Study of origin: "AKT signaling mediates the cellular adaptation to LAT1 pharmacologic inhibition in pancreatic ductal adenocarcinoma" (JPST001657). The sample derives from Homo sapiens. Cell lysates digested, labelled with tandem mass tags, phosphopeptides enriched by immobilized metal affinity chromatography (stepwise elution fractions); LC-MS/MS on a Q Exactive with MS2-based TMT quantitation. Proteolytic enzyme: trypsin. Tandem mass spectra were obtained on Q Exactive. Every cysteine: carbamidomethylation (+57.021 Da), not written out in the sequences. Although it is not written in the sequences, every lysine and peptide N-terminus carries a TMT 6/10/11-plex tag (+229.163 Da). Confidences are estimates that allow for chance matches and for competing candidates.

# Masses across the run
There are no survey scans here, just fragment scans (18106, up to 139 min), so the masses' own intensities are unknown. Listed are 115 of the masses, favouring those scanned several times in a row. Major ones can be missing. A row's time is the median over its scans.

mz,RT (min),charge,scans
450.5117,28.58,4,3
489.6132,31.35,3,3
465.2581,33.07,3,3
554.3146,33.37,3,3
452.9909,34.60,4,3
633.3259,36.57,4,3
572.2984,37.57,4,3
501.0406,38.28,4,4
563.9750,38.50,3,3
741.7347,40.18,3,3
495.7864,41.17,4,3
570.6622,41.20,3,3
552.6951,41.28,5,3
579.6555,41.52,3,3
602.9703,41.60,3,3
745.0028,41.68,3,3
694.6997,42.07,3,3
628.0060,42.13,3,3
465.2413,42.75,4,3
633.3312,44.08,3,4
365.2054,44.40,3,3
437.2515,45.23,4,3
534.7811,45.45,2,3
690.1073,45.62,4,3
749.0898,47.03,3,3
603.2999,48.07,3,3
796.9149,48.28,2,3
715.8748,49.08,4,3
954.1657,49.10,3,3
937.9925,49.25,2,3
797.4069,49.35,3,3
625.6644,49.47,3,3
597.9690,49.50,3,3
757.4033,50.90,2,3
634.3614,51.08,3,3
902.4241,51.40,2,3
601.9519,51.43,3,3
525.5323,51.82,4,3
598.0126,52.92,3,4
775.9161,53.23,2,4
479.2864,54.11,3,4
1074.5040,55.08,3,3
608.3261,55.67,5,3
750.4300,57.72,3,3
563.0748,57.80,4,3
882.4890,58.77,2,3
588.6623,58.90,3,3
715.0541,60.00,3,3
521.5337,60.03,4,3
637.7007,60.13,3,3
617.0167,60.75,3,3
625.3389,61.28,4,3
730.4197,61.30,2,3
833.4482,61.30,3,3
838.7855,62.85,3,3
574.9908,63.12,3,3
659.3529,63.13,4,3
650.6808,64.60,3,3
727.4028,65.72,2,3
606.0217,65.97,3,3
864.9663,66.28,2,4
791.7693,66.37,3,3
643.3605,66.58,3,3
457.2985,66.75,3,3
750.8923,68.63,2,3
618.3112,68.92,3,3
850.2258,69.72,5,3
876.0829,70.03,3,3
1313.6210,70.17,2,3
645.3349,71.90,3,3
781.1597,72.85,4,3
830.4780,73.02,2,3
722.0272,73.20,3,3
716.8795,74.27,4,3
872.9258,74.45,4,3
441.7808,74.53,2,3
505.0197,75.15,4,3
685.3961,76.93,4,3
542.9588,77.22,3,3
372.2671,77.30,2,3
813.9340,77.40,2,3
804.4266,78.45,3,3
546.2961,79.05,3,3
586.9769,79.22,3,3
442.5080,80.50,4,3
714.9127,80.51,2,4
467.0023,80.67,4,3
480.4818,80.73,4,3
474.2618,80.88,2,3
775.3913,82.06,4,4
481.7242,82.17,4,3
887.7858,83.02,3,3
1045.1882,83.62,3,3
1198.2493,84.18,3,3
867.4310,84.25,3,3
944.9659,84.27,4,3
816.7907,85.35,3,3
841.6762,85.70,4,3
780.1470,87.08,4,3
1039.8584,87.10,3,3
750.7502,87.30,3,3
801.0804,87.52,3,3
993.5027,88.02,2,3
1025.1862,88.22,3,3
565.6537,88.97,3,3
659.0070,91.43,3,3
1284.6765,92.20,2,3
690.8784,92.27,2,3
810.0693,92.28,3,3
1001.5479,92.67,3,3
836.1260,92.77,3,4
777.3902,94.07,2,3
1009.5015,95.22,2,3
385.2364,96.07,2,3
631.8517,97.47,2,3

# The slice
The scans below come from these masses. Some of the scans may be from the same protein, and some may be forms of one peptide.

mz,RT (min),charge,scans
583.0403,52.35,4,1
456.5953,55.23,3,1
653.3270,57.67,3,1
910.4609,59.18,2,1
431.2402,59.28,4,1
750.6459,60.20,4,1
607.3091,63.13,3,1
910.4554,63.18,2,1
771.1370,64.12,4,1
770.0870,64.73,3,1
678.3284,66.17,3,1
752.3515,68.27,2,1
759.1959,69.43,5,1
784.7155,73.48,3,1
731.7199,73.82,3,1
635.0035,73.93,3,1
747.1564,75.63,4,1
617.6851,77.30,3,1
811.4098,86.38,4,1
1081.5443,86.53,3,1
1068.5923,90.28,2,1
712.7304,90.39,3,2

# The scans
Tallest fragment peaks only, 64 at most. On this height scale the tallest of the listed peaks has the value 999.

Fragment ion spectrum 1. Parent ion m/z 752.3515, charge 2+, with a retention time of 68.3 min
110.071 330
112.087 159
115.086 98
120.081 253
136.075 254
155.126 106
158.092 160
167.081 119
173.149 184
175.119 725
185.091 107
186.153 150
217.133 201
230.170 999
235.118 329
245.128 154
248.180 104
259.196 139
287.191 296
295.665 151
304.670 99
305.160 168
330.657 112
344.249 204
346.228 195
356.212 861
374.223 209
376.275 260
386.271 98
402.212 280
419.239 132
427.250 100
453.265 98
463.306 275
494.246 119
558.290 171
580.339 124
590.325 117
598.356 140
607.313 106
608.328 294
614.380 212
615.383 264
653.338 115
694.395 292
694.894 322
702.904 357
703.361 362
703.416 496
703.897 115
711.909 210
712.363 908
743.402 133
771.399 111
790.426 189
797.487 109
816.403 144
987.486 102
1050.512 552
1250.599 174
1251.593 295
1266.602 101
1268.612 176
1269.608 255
First choice: GS(ph)PHYFSPFR
Chance of being right: 98%
Protein: Serine/arginine-rich splicing factor 9 (SRSF9, Q13242)
Annotated peaks:
110.071: immonium H
112.087: immonium R-17
120.081: immonium F
136.075: immonium Y
158.092: y1-17
175.119: y1
230.170: tag ion
259.196: a1
287.191: b1
305.160: y2-17
356.212: b2-98
402.212: y3-17
419.239: y3
453.265: b3-98
494.246: b7-98(2+)
590.325: b4-98
653.338: y5
703.361: precursor-98(2+)
816.403: y6
987.486: b7-98
1050.512: y8

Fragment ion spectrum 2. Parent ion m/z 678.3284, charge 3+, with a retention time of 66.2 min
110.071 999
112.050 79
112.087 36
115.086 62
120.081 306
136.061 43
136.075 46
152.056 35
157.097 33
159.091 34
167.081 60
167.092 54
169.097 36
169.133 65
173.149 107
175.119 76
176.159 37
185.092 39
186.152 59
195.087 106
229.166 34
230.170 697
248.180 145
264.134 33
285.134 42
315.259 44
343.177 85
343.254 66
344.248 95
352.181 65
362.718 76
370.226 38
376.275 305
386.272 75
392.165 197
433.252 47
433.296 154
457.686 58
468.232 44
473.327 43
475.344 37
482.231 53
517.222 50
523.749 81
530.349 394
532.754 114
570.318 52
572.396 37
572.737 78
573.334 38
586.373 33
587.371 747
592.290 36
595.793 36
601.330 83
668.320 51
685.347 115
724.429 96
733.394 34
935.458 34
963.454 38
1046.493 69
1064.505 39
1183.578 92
First choice: RS(ph)DDMFTFHGPGK
Chance of being right: 99%
Protein: E3 SUMO-protein ligase RanBP2 (RANBP2, P49792)
Annotated peaks:
110.071: immonium H
112.087: immonium R-17
120.081: immonium F
167.092: int(HG-28)
195.087: int(HG)
230.170: tag ion
285.134: int(FH)
343.177: b4-98(2+)
362.718: y5(2+)
376.275: y1
386.272: b1
392.165: b4(2+)
433.296: y2
457.686: b5(2+)
482.231: b6-98(2+)
530.349: y3
532.754: b7-98(2+)
570.318: b3-98
572.737: b7-18(2+)
587.371: y4
685.347: b4-98
724.429: y5
963.454: b6-98
1064.505: b7-98

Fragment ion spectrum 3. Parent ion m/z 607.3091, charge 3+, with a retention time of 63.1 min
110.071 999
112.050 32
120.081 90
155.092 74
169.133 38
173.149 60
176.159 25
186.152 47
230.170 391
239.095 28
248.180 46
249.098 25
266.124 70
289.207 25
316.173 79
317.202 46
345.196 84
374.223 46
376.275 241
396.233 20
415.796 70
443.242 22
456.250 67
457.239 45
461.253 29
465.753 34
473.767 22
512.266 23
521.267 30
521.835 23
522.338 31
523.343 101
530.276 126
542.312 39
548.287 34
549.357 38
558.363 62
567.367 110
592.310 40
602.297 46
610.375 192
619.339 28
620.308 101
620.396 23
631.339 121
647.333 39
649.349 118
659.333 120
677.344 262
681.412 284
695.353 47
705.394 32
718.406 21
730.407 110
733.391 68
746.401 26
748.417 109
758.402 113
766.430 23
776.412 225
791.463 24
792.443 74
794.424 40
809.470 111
First choice: SGSS(ph)FVHQASFK
Chance of being right: 95%
Protein: E3 SUMO-protein ligase RanBP2 (RANBP2, P49792)
Annotated peaks:
110.071: immonium H
120.081: immonium F
230.170: tag ion
266.124: int(HQ)
289.207: a1
317.202: b1
374.223: b2
376.275: y1
396.233: y5-18(2+)
443.242: b3-18
457.239: b7-98(2+)
461.253: b3
473.767: y6(2+)
521.267: b8-98(2+)
523.343: y2
530.276: b4-98
610.375: y3
677.344: b5-98
681.412: y4
776.412: b6-98
791.463: y5-18
792.443: y5-17
809.470: y5

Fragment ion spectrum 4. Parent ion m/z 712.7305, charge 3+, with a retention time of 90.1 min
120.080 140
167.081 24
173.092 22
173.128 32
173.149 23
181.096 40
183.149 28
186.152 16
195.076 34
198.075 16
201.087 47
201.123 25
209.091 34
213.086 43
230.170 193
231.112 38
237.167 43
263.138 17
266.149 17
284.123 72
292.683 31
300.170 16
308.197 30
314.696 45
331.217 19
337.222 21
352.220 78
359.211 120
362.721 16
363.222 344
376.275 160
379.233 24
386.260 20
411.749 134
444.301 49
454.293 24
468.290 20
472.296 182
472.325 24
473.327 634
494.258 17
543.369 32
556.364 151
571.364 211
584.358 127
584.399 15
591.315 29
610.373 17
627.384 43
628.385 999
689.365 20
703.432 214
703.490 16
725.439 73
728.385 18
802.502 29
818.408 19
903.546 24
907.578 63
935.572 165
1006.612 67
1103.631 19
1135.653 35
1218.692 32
First choice: ELVGPPLAETVFT(ph)PK
Chance of being right: 99%
Protein: E3 SUMO-protein ligase RanBP2 (RANBP2, P49792)
Annotated peaks:
120.080: immonium F
173.092: int(AE-28)
173.128: int(TV-28)
201.087: int(AE)
201.123: int(TV)
230.170: tag ion
237.167: y2(2+)
308.197: int(PPL)
331.217: a1
352.220: y4-98(2+)
359.211: b1
376.275: y1
379.233: int(PPLA)
444.301: a2
472.296: b2
473.327: y2
543.369: a3
556.364: y3-98
571.364: b3
610.373: b4-18
628.385: b4
703.432: y4-98
725.439: b5
802.502: y5-98
903.546: y6-98
907.578: a7
935.572: b7
1006.612: b8
1103.631: y8-98
1135.653: b9
1218.692: b10-18

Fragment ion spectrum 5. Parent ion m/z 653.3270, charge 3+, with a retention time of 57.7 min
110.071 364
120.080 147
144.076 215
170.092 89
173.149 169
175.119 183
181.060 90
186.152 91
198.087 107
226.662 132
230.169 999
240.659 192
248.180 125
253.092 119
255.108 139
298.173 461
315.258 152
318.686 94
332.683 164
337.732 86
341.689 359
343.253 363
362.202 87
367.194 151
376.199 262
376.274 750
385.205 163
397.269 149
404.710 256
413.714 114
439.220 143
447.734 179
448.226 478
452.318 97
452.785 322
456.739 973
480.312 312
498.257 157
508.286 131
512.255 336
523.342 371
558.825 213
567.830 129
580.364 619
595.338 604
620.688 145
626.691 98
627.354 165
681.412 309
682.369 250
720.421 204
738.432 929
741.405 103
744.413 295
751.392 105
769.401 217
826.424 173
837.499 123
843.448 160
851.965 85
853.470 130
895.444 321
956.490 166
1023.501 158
First choice: LHDSSGS(ph)QVGTGFK
Chance of being right: 90%
Protein: E3 SUMO-protein ligase RanBP2 (RANBP2, P49792)
Annotated peaks:
110.071: immonium H
120.080: immonium F
230.169: tag ion
240.659: b2(2+)
253.092: int(HD)
298.173: b3(2+)
315.258: a1
332.683: b4-18(2+)
341.689: b4(2+)
343.253: b1
376.199: b5-18(2+)
376.274: y1
385.205: b5(2+)
404.710: b6-18(2+)
413.714: b6(2+)
448.226: b7-98(2+)
452.318: a2
480.312: b2
512.255: b8-98(2+)
523.342: y2
580.364: y3
595.338: b3
681.412: y4
682.369: b4
720.421: y5-18
738.432: y5
741.405: a5
751.392: b5-18
769.401: b5
826.424: b6
837.499: y6
895.444: b7-98
1023.501: b8-98

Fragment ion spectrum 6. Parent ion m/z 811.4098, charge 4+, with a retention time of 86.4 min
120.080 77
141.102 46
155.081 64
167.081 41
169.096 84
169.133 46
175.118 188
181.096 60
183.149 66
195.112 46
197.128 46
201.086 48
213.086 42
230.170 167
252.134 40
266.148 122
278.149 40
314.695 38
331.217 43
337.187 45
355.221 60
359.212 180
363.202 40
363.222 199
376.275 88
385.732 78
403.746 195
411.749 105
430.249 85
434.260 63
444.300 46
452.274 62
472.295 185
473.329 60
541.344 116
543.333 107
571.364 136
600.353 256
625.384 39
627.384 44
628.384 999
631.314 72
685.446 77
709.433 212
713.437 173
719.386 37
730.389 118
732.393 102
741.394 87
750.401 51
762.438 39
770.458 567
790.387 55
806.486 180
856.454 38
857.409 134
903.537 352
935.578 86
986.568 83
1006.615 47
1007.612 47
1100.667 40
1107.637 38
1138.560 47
Against scan 4, the neutral mass is about 1106.44 Da heavier. Recurring here: scan 4's b1, b2, b3, b4, b7 and b8. Shifted by that mass, divided by the ion's charge: scan 4's y2(2+) to 790.387 (y11(2+) here).
First choice: ELVGPPLAETVFT(ph)PKTS(ph)PENVQDR
Chance of being right: 60%
Lower-ranked matches: ELVGPPLAET(ph)VFTPKTS(ph)PENVQDR, probability 15%; ELVGPPLAETVFT(ph)PKT(ph)SPENVQDR, probability 10%; something else, probability 15%
The fragments leave the site open.
Protein: E3 SUMO-protein ligase RanBP2 (RANBP2, P49792)
Annotated peaks, taking the likeliest candidate:
120.080: immonium F
175.118: y1
230.170: tag ion
252.134: int(GPP)
331.217: a1
359.212: b1
444.300: a2
472.295: b2
571.364: b3
628.384: b4
631.314: y5
741.394: y11-98(2+)
790.387: y11(2+)
857.409: y7
935.578: b7
1006.615: b8
1007.612: b8 iso1

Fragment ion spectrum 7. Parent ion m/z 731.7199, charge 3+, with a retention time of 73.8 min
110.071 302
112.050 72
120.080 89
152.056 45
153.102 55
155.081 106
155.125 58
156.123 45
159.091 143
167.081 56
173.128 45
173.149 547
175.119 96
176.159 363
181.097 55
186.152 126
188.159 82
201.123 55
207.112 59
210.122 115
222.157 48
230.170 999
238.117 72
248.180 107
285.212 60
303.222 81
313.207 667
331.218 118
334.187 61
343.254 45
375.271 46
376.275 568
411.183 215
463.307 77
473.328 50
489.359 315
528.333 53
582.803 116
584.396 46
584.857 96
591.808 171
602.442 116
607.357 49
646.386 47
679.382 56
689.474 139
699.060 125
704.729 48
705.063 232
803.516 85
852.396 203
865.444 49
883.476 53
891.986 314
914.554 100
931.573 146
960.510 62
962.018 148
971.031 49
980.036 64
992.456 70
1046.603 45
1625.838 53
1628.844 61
First choice: T(ph)PPRWAEDQNSLLK
Chance of being right: 99%
Protein: E3 SUMO-protein ligase RanBP2 (RANBP2, P49792) (or a close relative)
Annotated peaks:
159.091: immonium W
230.170: tag ion
376.275: y1
411.183: b1
489.359: y2
582.803: b8-98(2+)
602.442: y3
689.474: y4
699.060: precursor-98(3+)
803.516: y5
883.476: y13-17(2+)
891.986: y13(2+)
914.554: y6-17
931.573: y6
1046.603: y7

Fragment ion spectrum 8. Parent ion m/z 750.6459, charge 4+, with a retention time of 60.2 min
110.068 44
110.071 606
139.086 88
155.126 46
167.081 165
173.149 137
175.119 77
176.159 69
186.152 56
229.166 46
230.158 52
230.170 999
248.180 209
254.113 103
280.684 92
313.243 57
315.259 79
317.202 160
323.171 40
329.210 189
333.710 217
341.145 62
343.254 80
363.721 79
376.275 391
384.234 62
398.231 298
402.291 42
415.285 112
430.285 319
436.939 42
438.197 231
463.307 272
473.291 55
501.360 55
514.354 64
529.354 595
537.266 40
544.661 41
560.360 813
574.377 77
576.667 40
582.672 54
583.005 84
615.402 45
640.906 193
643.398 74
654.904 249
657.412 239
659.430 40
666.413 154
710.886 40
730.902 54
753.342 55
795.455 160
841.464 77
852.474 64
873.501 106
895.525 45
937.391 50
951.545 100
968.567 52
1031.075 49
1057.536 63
First choice: SLVHEVGKPPQDVTDDS(ph)PPSK
Chance of being right: 98%
Protein: Msx2-interacting protein (SPEN, Q96T58)
Annotated peaks:
110.071: immonium H
230.170: tag ion
280.684: y3(2+)
317.202: b1
323.171: int(PPQ)
329.210: y4(2+)
333.710: b4(2+)
341.145: int(PQD)
363.721: y5-98(2+)
376.275: y1
398.231: b5(2+)
402.291: a2
415.285: int(GK)
430.285: b2
436.939: b8(3+)
438.197: int(PPQD)
463.307: y2
501.360: a3
514.354: int(VGK)
529.354: b3
537.266: int(PPQDV)
560.360: y3
582.672: b12(3+)
583.005: b12(3+) iso1
643.398: int(EVGK)
654.904: b8(2+)
657.412: y4
666.413: b4
795.455: b5
841.464: y6-98
873.501: b12(2+)
951.545: b7
1031.075: b15(2+)
1057.536: y8-98

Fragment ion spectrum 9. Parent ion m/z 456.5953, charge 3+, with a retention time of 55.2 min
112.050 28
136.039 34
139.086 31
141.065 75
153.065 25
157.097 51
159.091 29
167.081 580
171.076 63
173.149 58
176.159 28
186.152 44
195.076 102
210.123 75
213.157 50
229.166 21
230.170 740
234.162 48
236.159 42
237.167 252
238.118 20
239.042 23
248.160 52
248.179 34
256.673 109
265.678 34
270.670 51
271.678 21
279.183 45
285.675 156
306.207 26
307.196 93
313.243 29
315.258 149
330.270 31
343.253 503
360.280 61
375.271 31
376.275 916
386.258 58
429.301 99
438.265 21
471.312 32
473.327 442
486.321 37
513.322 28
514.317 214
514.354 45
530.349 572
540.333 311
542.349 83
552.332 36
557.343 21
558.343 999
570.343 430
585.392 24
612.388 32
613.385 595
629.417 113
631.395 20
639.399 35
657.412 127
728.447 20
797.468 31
First choice: LNTVAS(ph)PK
Chance of being right: 99%
Protein: Msx2-interacting protein (SPEN, Q96T58)
Annotated peaks:
230.170: tag ion
237.167: y2(2+)
239.042: int(AS(ph))
271.678: y3-98(2+)
307.196: y4-98(2+)
315.258: a1
343.253: b1
376.275: y1
429.301: a2
473.327: y2
530.349: a3
540.333: b3-18
542.349: y3-98
558.343: b3
613.385: y4-98
629.417: a4
639.399: b4-18
657.412: b4
728.447: b5
797.468: b6-98

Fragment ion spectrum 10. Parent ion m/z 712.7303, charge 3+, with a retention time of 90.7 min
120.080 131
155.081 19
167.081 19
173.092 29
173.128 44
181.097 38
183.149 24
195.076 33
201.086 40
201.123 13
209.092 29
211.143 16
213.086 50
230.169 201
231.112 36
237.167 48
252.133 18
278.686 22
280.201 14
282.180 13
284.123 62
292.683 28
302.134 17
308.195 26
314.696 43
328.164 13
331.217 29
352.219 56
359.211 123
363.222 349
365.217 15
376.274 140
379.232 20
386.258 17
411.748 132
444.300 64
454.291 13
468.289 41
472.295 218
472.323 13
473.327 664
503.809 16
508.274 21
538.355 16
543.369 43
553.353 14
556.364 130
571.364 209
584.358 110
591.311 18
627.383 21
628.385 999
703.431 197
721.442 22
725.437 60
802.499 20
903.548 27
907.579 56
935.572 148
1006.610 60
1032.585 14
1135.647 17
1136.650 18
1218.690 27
The same precursor as scan 4. Recurring here: that scan's b4, b5, b7, b8, b9, y1, y2 and y2(2+).
First choice: ELVGPPLAETVFT(ph)PK
Chance of being right: 99%
Protein: E3 SUMO-protein ligase RanBP2 (RANBP2, P49792)
Annotated peaks:
120.080: immonium F
155.081: int(GP)
173.092: int(AE-28)
173.128: int(TV-28)
183.149: int(PL-28)
201.086: int(AE)
201.123: int(TV)
211.143: int(PL)
230.169: tag ion
237.167: y2(2+)
252.133: int(GPP)
278.686: y3-98(2+)
282.180: int(PLA)
284.123: int(AET-18)
302.134: int(AET)
308.195: int(PPL)
331.217: a1
352.219: y4-98(2+)
359.211: b1
365.217: int(GPPL)
376.274: y1
379.232: int(PPLA)
444.300: a2
472.295: b2
473.327: y2
508.274: int(PPLAE)
543.369: a3
553.353: b3-18
556.364: y3-98
571.364: b3
628.385: b4
703.431: y4-98
725.437: b5
802.499: y5-98
903.548: y6-98
907.579: a7
935.572: b7
1006.610: b8
1032.585: y7-98
1135.647: b9
1136.650: b9 iso1
1218.690: b10-18

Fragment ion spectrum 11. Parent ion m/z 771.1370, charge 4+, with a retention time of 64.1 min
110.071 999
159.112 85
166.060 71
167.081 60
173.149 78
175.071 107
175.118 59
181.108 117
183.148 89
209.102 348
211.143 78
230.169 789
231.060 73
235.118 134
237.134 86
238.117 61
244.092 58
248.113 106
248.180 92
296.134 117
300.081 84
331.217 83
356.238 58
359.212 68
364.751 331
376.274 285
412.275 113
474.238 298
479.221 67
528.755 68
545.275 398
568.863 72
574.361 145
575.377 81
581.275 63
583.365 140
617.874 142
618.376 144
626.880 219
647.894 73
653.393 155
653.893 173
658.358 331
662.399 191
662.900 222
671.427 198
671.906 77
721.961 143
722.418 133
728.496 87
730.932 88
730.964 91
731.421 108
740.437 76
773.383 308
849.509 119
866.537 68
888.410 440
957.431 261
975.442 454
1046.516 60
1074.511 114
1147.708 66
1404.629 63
First choice: EDALDDSVSSSSVHAS(ph)PLASSPVRK at M+2
Chance of being right: 80%
Lower-ranked matches: EDALDDSVSSSSVHASPLASS(ph)PVRK at M+2, probability 15%; EDALDDSVSSSSVHASPLAS(ph)SPVRK at M+2, probability 5%
The fragments leave the site open.
Protein: E3 SUMO-protein ligase RanBP2 (RANBP2, P49792) (or a close relative)
Annotated peaks, taking the likeliest candidate:
110.071: immonium H
175.071: int(SS)
181.108: int(HA-28)
183.148: int(PL-28)
209.102: int(HA)
211.143: int(PL)
230.169: tag ion
231.060: int(DD)
237.134: int(VH)
331.217: a1
356.238: y4-17(2+)
359.212: b1
364.751: y4(2+)
376.274: y1
474.238: b2
545.275: b3
583.365: y9-18(2+)
626.880: y10-98(2+)
658.358: b4
662.399: y11-98(2+)
662.900: y11-98(2+) iso1
728.496: y4
730.932: y12-98(2+)
773.383: b5
888.410: b6
957.431: b7-18
975.442: b7
1046.516: a8
1074.511: b8
1404.629: b12-18

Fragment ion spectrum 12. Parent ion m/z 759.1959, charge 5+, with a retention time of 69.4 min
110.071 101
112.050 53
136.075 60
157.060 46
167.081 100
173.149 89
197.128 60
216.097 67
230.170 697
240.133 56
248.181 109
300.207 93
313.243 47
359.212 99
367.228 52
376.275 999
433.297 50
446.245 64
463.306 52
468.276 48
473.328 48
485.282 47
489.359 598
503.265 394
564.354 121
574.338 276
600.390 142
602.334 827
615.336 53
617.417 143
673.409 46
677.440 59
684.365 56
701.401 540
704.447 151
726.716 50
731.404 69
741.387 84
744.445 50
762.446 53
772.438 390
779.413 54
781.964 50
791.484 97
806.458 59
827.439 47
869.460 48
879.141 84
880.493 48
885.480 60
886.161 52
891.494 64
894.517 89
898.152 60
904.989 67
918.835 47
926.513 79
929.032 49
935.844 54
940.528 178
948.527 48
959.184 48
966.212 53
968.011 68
First choice: ESGVVAVS(ph)PEKSES(ph)PQKEDGLSSQLK
Chance of being right: 90%
Lower-ranked matches: ESGVVAVS(ph)PEKS(ph)ESPQKEDGLSSQLK, probability 5%
The fragments leave the site open.
Protein: Msx2-interacting protein (SPEN, Q96T58)
Annotated peaks, taking the likeliest candidate:
216.097: int(SQ)
230.170: tag ion
359.212: b1
376.275: y1
446.245: b2
489.359: y2
503.265: b3
574.338: a4
600.390: y3-17
602.334: b4
617.417: y3
673.409: a5
701.401: b5
704.447: y4
744.445: a6
762.446: b11-98(2+)
772.438: b6
781.964: y10(2+)
791.484: y5
827.439: int(PQKED)
894.517: y12(2+)
929.032: y13-98(2+)
940.528: b8-98

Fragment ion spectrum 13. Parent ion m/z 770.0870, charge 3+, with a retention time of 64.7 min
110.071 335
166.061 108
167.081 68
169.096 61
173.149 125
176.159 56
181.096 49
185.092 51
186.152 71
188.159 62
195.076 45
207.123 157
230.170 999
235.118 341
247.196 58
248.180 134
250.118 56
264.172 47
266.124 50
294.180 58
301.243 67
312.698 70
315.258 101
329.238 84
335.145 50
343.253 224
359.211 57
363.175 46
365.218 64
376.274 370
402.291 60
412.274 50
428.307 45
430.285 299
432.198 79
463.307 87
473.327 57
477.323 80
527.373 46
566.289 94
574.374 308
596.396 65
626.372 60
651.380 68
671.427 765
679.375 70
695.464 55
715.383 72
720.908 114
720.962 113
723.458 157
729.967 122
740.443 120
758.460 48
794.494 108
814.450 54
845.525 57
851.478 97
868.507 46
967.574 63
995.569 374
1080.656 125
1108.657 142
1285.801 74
First choice: LSPPVASGGIPHQS(ph)PPTK
Chance of being right: 99%
Protein: Msx2-interacting protein (SPEN, Q96T58)
Annotated peaks:
110.071: immonium H
167.081: int(SP-18)
185.092: int(SP)
207.123: int(PH-28)
230.170: tag ion
235.118: int(PH)
266.124: int(HQ)
294.180: int(PPV)
315.258: a1
343.253: b1
363.175: int(PHQ)
365.218: int(PPVA)
376.274: y1
402.291: a2
412.274: b2-18
430.285: b2
477.323: y2
574.374: y3
671.427: y4
695.464: a5
723.458: b5
740.443: y5-98
794.494: b6
868.507: y6-98
967.574: a9
995.569: b9
1080.656: a10
1108.657: b10

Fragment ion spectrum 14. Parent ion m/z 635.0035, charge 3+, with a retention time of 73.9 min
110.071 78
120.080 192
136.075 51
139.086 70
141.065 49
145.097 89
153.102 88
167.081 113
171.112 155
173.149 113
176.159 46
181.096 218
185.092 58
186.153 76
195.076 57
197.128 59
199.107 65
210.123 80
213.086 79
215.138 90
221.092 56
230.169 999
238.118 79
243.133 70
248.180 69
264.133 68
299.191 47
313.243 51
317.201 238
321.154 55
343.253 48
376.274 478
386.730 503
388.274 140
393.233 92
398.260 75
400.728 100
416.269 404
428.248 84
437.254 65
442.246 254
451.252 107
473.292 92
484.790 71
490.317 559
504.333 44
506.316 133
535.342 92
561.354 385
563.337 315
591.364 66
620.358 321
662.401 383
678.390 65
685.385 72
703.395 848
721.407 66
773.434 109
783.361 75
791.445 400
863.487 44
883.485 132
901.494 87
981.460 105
First choice: SVFGT(ph)PTLETANK
Chance of being right: 98%
Protein: E3 SUMO-protein ligase RanBP2 (RANBP2, P49792)
Annotated peaks:
120.080: immonium F
171.112: int(PT-28)
181.096: int(PT-18)
197.128: int(TL-18)
199.107: int(PT)
215.138: int(TL)
230.169: tag ion
243.133: int(LE)
317.201: b1
376.274: y1
388.274: a2
398.260: b2-18
416.269: b2
473.292: y2-17
490.317: y2
535.342: a3
561.354: y3
563.337: b3
620.358: b4
662.401: y4
703.395: b5-98
773.434: y5-18
783.361: b5-18
791.445: y5
901.494: b7-98
981.460: b7-18

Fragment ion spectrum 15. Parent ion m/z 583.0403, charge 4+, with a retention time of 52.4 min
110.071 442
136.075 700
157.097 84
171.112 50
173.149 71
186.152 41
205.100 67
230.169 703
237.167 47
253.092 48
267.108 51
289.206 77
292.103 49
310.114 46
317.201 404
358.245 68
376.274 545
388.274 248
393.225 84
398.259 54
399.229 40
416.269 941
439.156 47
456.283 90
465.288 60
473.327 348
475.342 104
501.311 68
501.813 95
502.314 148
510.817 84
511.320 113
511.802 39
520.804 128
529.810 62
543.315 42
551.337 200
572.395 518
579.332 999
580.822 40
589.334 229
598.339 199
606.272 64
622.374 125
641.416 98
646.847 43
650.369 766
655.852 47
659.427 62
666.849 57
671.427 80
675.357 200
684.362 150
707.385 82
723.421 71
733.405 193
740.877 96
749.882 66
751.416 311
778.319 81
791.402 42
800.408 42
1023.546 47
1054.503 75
First choice: SVYATMGDHENRS(ph)PVK
Chance of being right: 99%
Protein: Msx2-interacting protein (SPEN, Q96T58)
Annotated peaks:
110.071: immonium H
136.075: immonium Y
230.169: tag ion
253.092: int(DH)
267.108: int(HE)
289.206: a1
310.114: int(GDH)
317.201: b1
376.274: y1
388.274: a2
398.259: b2-18
416.269: b2
439.156: int(GDHE)
456.283: y6-98(2+)
475.342: y2
520.804: y7-98(2+)
551.337: a3
572.395: y3
579.332: b3
589.334: y8-98(2+)
622.374: a4
641.416: y4-98
646.847: y9-98(2+)
650.369: b4
675.357: y10-98(2+)
723.421: a5
733.405: b5-18
740.877: y11-98(2+)
751.416: b5
791.402: y12-98(2+)
1054.503: b8

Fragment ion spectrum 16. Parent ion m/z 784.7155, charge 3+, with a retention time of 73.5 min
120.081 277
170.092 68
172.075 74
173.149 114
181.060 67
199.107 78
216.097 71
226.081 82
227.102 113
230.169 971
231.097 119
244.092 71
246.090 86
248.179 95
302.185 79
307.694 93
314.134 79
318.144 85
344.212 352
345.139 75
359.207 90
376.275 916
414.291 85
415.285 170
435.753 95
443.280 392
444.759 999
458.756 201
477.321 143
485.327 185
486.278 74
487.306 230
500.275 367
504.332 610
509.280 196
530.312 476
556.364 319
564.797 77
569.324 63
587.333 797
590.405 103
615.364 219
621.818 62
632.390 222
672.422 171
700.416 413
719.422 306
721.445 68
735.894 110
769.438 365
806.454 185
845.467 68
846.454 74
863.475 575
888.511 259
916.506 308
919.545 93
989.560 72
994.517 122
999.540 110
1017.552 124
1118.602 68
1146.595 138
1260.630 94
First choice: NVSGIS(ph)FTENMGSSQQK
Chance of being right: 99%
Protein: E3 SUMO-protein ligase RanBP2 (RANBP2, P49792)
Annotated peaks:
120.081: immonium F
216.097: int(SQ)
226.081: int(EN-18)
230.169: tag ion
231.097: int(TE)
244.092: int(EN)
246.090: int(NM)
344.212: b1
345.139: int(TEN)
376.275: y1
415.285: a2
443.280: b2
487.306: y2-17
504.332: y2
530.312: b3
569.324: b4-18
587.333: b4
615.364: y3-17
632.390: y3
672.422: a5
700.416: b5
719.422: y4
769.438: b6-98
806.454: y5
845.467: y6-18
846.454: y6-17
863.475: y6
916.506: b7-98
994.517: y7
1017.552: b8-98
1146.595: b9-98
1260.630: b10-98

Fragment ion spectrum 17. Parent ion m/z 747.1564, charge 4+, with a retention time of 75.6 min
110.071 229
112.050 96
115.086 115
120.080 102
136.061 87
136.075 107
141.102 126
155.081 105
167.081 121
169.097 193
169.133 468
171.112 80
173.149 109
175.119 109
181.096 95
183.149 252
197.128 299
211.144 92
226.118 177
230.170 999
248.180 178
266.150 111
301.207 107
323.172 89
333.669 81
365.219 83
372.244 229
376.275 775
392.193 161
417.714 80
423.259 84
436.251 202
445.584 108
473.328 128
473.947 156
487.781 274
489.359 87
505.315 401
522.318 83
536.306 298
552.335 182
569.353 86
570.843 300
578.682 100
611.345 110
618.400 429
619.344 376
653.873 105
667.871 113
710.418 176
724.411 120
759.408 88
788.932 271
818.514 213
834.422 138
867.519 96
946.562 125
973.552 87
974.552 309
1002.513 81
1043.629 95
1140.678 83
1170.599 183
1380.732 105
First choice: AAPT(ph)PTPAPVPVPVPLPAPAPAPHGEAR at M+1
Chance of being right: 60%
Lower-ranked matches: AAPTPT(ph)PAPVPVPVPLPAPAPAPHGEAR at M+1, probability 25%; something else, probability 15%
The fragments leave the site open.
Protein: Msx2-interacting protein (SPEN, Q96T58)
Annotated peaks, taking the likeliest candidate:
110.071: immonium H
175.119: y1
230.170: tag ion
301.207: b1
333.669: y6(2+)
372.244: b2
417.714: y8(2+)
552.335: b4-98
788.932: y16(2+)
834.422: y8
1002.513: y10
1170.599: y12
1380.732: y14

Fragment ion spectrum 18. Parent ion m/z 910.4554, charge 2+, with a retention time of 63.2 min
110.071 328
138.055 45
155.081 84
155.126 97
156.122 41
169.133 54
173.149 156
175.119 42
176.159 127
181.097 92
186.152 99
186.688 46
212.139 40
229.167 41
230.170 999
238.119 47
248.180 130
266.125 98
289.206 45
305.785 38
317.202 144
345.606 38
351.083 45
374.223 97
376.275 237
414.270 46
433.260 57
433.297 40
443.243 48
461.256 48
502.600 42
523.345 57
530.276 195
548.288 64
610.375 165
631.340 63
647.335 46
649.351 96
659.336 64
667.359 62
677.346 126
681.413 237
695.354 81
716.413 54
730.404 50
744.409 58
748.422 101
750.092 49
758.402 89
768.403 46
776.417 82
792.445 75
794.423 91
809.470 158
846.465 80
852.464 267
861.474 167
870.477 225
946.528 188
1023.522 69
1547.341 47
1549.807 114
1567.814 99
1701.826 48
Same neutral mass as scan 3, at another charge and at about the same time. Recurring here: scan 3's b1, b2, b3, y1, y2, y3, y4 and y5.
First choice: SGSS(ph)FVHQASFK
Chance of being right: 85%
Lower-ranked matches: something else, probability 15%
Protein: E3 SUMO-protein ligase RanBP2 (RANBP2, P49792)
Annotated peaks:
110.071: immonium H
230.170: tag ion
289.206: a1
317.202: b1
374.223: b2
376.275: y1
433.260: a3
443.243: b3-18
461.256: b3
523.345: y2
530.276: b4-98
610.375: y3
677.346: b5-98
681.413: y4
776.417: b6-98
792.445: y5-17
809.470: y5
861.474: precursor-98(2+)
946.528: y6

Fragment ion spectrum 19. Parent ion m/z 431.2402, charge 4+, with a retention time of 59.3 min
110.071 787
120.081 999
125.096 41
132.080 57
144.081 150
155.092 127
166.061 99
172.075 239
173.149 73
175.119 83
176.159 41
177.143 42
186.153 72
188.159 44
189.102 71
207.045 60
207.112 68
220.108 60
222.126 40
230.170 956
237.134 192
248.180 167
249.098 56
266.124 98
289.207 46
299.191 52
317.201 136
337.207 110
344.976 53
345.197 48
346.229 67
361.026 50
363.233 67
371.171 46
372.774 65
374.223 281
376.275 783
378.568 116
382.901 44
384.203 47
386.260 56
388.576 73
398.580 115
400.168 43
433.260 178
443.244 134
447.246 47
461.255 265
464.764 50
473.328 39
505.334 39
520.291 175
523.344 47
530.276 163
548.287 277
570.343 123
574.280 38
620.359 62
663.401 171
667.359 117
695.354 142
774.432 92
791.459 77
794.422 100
Against scan 18, the neutral mass is about 97.96 Da lighter. Shared peaks include scan 18's b1, b2, b3, y1 and y2.
First choice: SGSSFVHQAS(-h2o)FK
Chance of being right: 85%
Lower-ranked matches: something else, probability 15%
Protein: E3 SUMO-protein ligase RanBP2 (RANBP2, P49792)
Annotated peaks:
110.071: immonium H
120.081: immonium F
230.170: tag ion
237.134: int(VH)
266.124: int(HQ)
289.207: a1
317.201: b1
346.229: a2
374.223: b2
376.275: y1
384.203: int(FVH)
433.260: a3
443.244: b3-18
461.255: b3
464.764: y6(2+)
505.334: y2-18
520.291: a4
523.344: y2
530.276: b8(2+)
548.287: b4
663.401: y4
667.359: a5
695.354: b5
774.432: y5-17
791.459: y5
794.422: b6

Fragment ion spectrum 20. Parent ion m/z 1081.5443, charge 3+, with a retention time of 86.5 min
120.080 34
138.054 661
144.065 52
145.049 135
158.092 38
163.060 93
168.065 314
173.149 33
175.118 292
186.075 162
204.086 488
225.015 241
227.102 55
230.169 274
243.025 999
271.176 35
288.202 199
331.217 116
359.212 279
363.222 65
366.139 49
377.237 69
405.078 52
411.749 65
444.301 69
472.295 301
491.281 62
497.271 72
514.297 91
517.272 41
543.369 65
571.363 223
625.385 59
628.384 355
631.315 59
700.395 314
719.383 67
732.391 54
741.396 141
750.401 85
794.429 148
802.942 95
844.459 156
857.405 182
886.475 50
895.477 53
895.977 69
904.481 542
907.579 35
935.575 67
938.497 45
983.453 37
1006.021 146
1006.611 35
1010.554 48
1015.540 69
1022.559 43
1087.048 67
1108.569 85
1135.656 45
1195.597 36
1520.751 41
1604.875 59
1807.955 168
Against scan 4, this peptide measures about 1106.44 Da heavier. Recurring here: scan 4's b1, b2, b3, b4, b7, b8 and b9.
First choice: ELVGPPLAETVFT(ph)PKTS(ph)PENVQDR
Chance of being right: 55%
Lower-ranked matches: ELVGPPLAET(ph)VFTPKTS(ph)PENVQDR, probability 20%; ELVGPPLAET(ph)VFT(ph)PKTSPENVQDR, probability 10%; ELVGPPLAETVFT(ph)PKT(ph)SPENVQDR, probability 10%
The fragments leave the site open.
Protein: E3 SUMO-protein ligase RanBP2 (RANBP2, P49792)
Annotated peaks, taking the likeliest candidate:
120.080: immonium F
158.092: y1-17
175.118: y1
230.169: tag ion
331.217: a1
359.212: b1
444.301: a2
472.295: b2
517.272: y4
543.369: a3
571.363: b3
628.384: b4
631.315: y5
741.396: y11-98(2+)
857.405: y7
907.579: a7
935.575: b7
1006.611: b8
1135.656: b9

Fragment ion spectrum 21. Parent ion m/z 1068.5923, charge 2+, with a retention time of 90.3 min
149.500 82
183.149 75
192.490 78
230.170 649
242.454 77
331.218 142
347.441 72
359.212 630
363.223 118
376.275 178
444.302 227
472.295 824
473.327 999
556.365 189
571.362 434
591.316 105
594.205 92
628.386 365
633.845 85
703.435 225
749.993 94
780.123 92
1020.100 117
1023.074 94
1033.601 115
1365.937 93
The same neutral mass as scan 4, at another charge and at about the same time. Shared peaks include scan 4's b1, b2, b3, b4, y1 and y2.
First choice: ELVGPPLAETVFT(ph)PK
Chance of being right: 99%
Protein: E3 SUMO-protein ligase RanBP2 (RANBP2, P49792)
Annotated peaks:
230.170: tag ion
331.218: a1
359.212: b1
376.275: y1
444.302: a2
472.295: b2
473.327: y2
556.365: y3-98
571.362: b3
628.386: b4
703.435: y4-98

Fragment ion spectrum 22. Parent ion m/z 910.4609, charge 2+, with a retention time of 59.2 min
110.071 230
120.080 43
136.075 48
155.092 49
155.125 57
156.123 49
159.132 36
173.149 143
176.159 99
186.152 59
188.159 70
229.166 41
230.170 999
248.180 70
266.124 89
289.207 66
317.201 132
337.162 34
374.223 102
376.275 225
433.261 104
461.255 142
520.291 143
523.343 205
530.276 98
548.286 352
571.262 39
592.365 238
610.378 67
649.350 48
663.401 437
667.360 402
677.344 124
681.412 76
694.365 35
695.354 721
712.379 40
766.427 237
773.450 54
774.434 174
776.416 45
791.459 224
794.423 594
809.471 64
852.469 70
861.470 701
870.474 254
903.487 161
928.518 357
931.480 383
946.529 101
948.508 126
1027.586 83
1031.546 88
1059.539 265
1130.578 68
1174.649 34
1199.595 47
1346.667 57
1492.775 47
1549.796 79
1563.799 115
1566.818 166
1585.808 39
The same neutral mass as scan 3, in a different charge state, but 4 min earlier. A modification may sit on another residue here, which would move the fragments between the two sites. Recurring here: that scan's b1, b2, b3, y1 and y2.
First choice: SGSSFVHQAS(ph)FK
Chance of being right: 99%
Protein: E3 SUMO-protein ligase RanBP2 (RANBP2, P49792)
Annotated peaks:
110.071: immonium H
120.080: immonium F
230.170: tag ion
266.124: int(HQ)
289.207: a1
317.201: b1
337.162: int(HQA)
374.223: b2
376.275: y1
433.261: a3
461.255: b3
520.291: a4
523.343: y2
530.276: b8(2+)
548.286: b4
592.365: y3-98
663.401: y4-98
667.360: a5
677.344: b5-18
695.354: b5
766.427: a6
776.416: b6-18
791.459: y5-98
794.423: b6
861.470: precursor-98(2+)
903.487: a7
928.518: y6-98
931.480: b7
1027.586: y7-98
1031.546: a8
1059.539: b8
1130.578: b9
1174.649: y8-98
1199.595: b10-98
1346.667: b11-98

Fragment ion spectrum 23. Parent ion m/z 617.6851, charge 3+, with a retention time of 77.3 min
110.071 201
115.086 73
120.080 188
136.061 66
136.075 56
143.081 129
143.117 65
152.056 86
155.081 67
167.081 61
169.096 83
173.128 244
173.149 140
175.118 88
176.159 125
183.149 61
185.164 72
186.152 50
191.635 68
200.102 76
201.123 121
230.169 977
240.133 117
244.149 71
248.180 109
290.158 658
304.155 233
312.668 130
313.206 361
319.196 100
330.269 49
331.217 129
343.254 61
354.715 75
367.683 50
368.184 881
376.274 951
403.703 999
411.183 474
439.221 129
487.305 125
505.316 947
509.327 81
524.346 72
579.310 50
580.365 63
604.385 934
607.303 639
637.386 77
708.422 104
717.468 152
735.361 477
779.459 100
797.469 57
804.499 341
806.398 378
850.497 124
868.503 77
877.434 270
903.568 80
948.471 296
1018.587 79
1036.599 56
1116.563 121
First choice: T(ph)PVQAAAVSIVEK
Chance of being right: 99%
Protein: Msx2-interacting protein (SPEN, Q96T58)
Annotated peaks:
115.086: int(AA-28)
143.081: int(AA)
173.128: int(SI-28)
200.102: int(QA)
201.123: int(SI)
230.169: tag ion
376.274: y1
411.183: b1
487.305: y2-18
505.316: y2
509.327: b3-98
579.310: a3
604.385: y3
607.303: b3
637.386: b4-98
708.422: b5-98
717.468: y4
735.361: b4
779.459: b6-98
804.499: y5
806.398: b5
850.497: b7-98
877.434: b6
903.568: y6
948.471: b7
1036.599: b9-98
1116.563: b9-18

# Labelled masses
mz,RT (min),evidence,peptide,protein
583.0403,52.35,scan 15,SVYATMGDHENRS(ph)PVK,SPEN
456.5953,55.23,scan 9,LNTVAS(ph)PK,SPEN
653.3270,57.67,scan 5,LHDSSGS(ph)QVGTGFK,RANBP2
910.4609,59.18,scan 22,SGSSFVHQAS(ph)FK,RANBP2
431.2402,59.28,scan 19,SGSSFVHQAS(-h2o)FK,RANBP2
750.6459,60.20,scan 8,SLVHEVGKPPQDVTDDS(ph)PPSK,SPEN
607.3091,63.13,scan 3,SGSS(ph)FVHQASFK,RANBP2
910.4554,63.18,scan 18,SGSS(ph)FVHQASFK,RANBP2
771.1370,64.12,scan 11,EDALDDSVSSSSVHAS(ph)PLASSPVRK at M+2 (site uncertain),RANBP2 (or a close relative)
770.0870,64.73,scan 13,LSPPVASGGIPHQS(ph)PPTK,SPEN
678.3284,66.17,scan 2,RS(ph)DDMFTFHGPGK,RANBP2
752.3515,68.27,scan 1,GS(ph)PHYFSPFR,SRSF9
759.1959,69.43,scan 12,ESGVVAVS(ph)PEKSES(ph)PQKEDGLSSQLK (site uncertain),SPEN
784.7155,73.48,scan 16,NVSGIS(ph)FTENMGSSQQK,RANBP2
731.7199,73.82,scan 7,T(ph)PPRWAEDQNSLLK,RANBP2 (or a close relative)
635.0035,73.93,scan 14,SVFGT(ph)PTLETANK,RANBP2
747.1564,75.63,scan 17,AAPT(ph)PTPAPVPVPVPLPAPAPAPHGEAR at M+1 (site uncertain),SPEN
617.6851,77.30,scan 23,T(ph)PVQAAAVSIVEK,SPEN
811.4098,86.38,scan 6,ELVGPPLAETVFT(ph)PKTS(ph)PENVQDR (site uncertain),RANBP2
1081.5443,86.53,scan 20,ELVGPPLAETVFT(ph)PKTS(ph)PENVQDR (site uncertain),RANBP2
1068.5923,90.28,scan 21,ELVGPPLAETVFT(ph)PK,RANBP2
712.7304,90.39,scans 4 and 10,ELVGPPLAETVFT(ph)PK,RANBP2

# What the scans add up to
- Scans 2, 3, 4, 5, 6, 7, 10, 11, 14, 16, 18, 19, 20, 21 and 22: 9 peptides of E3 SUMO-protein ligase RanBP2 (RANBP2, P49792). These scans cover residues 799-812, 1105-1121, 1127-1152, 1384-1407, 1447-1458, 1829-1842 and 2231-2255 of its 3224 residues. 2 of the peptides could also come from a close relative.
- Scans 8, 9, 12, 13, 15, 17 and 23: 7 peptides of Msx2-interacting protein (SPEN, Q96T58). These scans cover residues 1057-1064, 1206-1226, 1826-1838, 1906-1921, 2113-2138, 2480-2497 and 3241-3268 of its 3664 residues.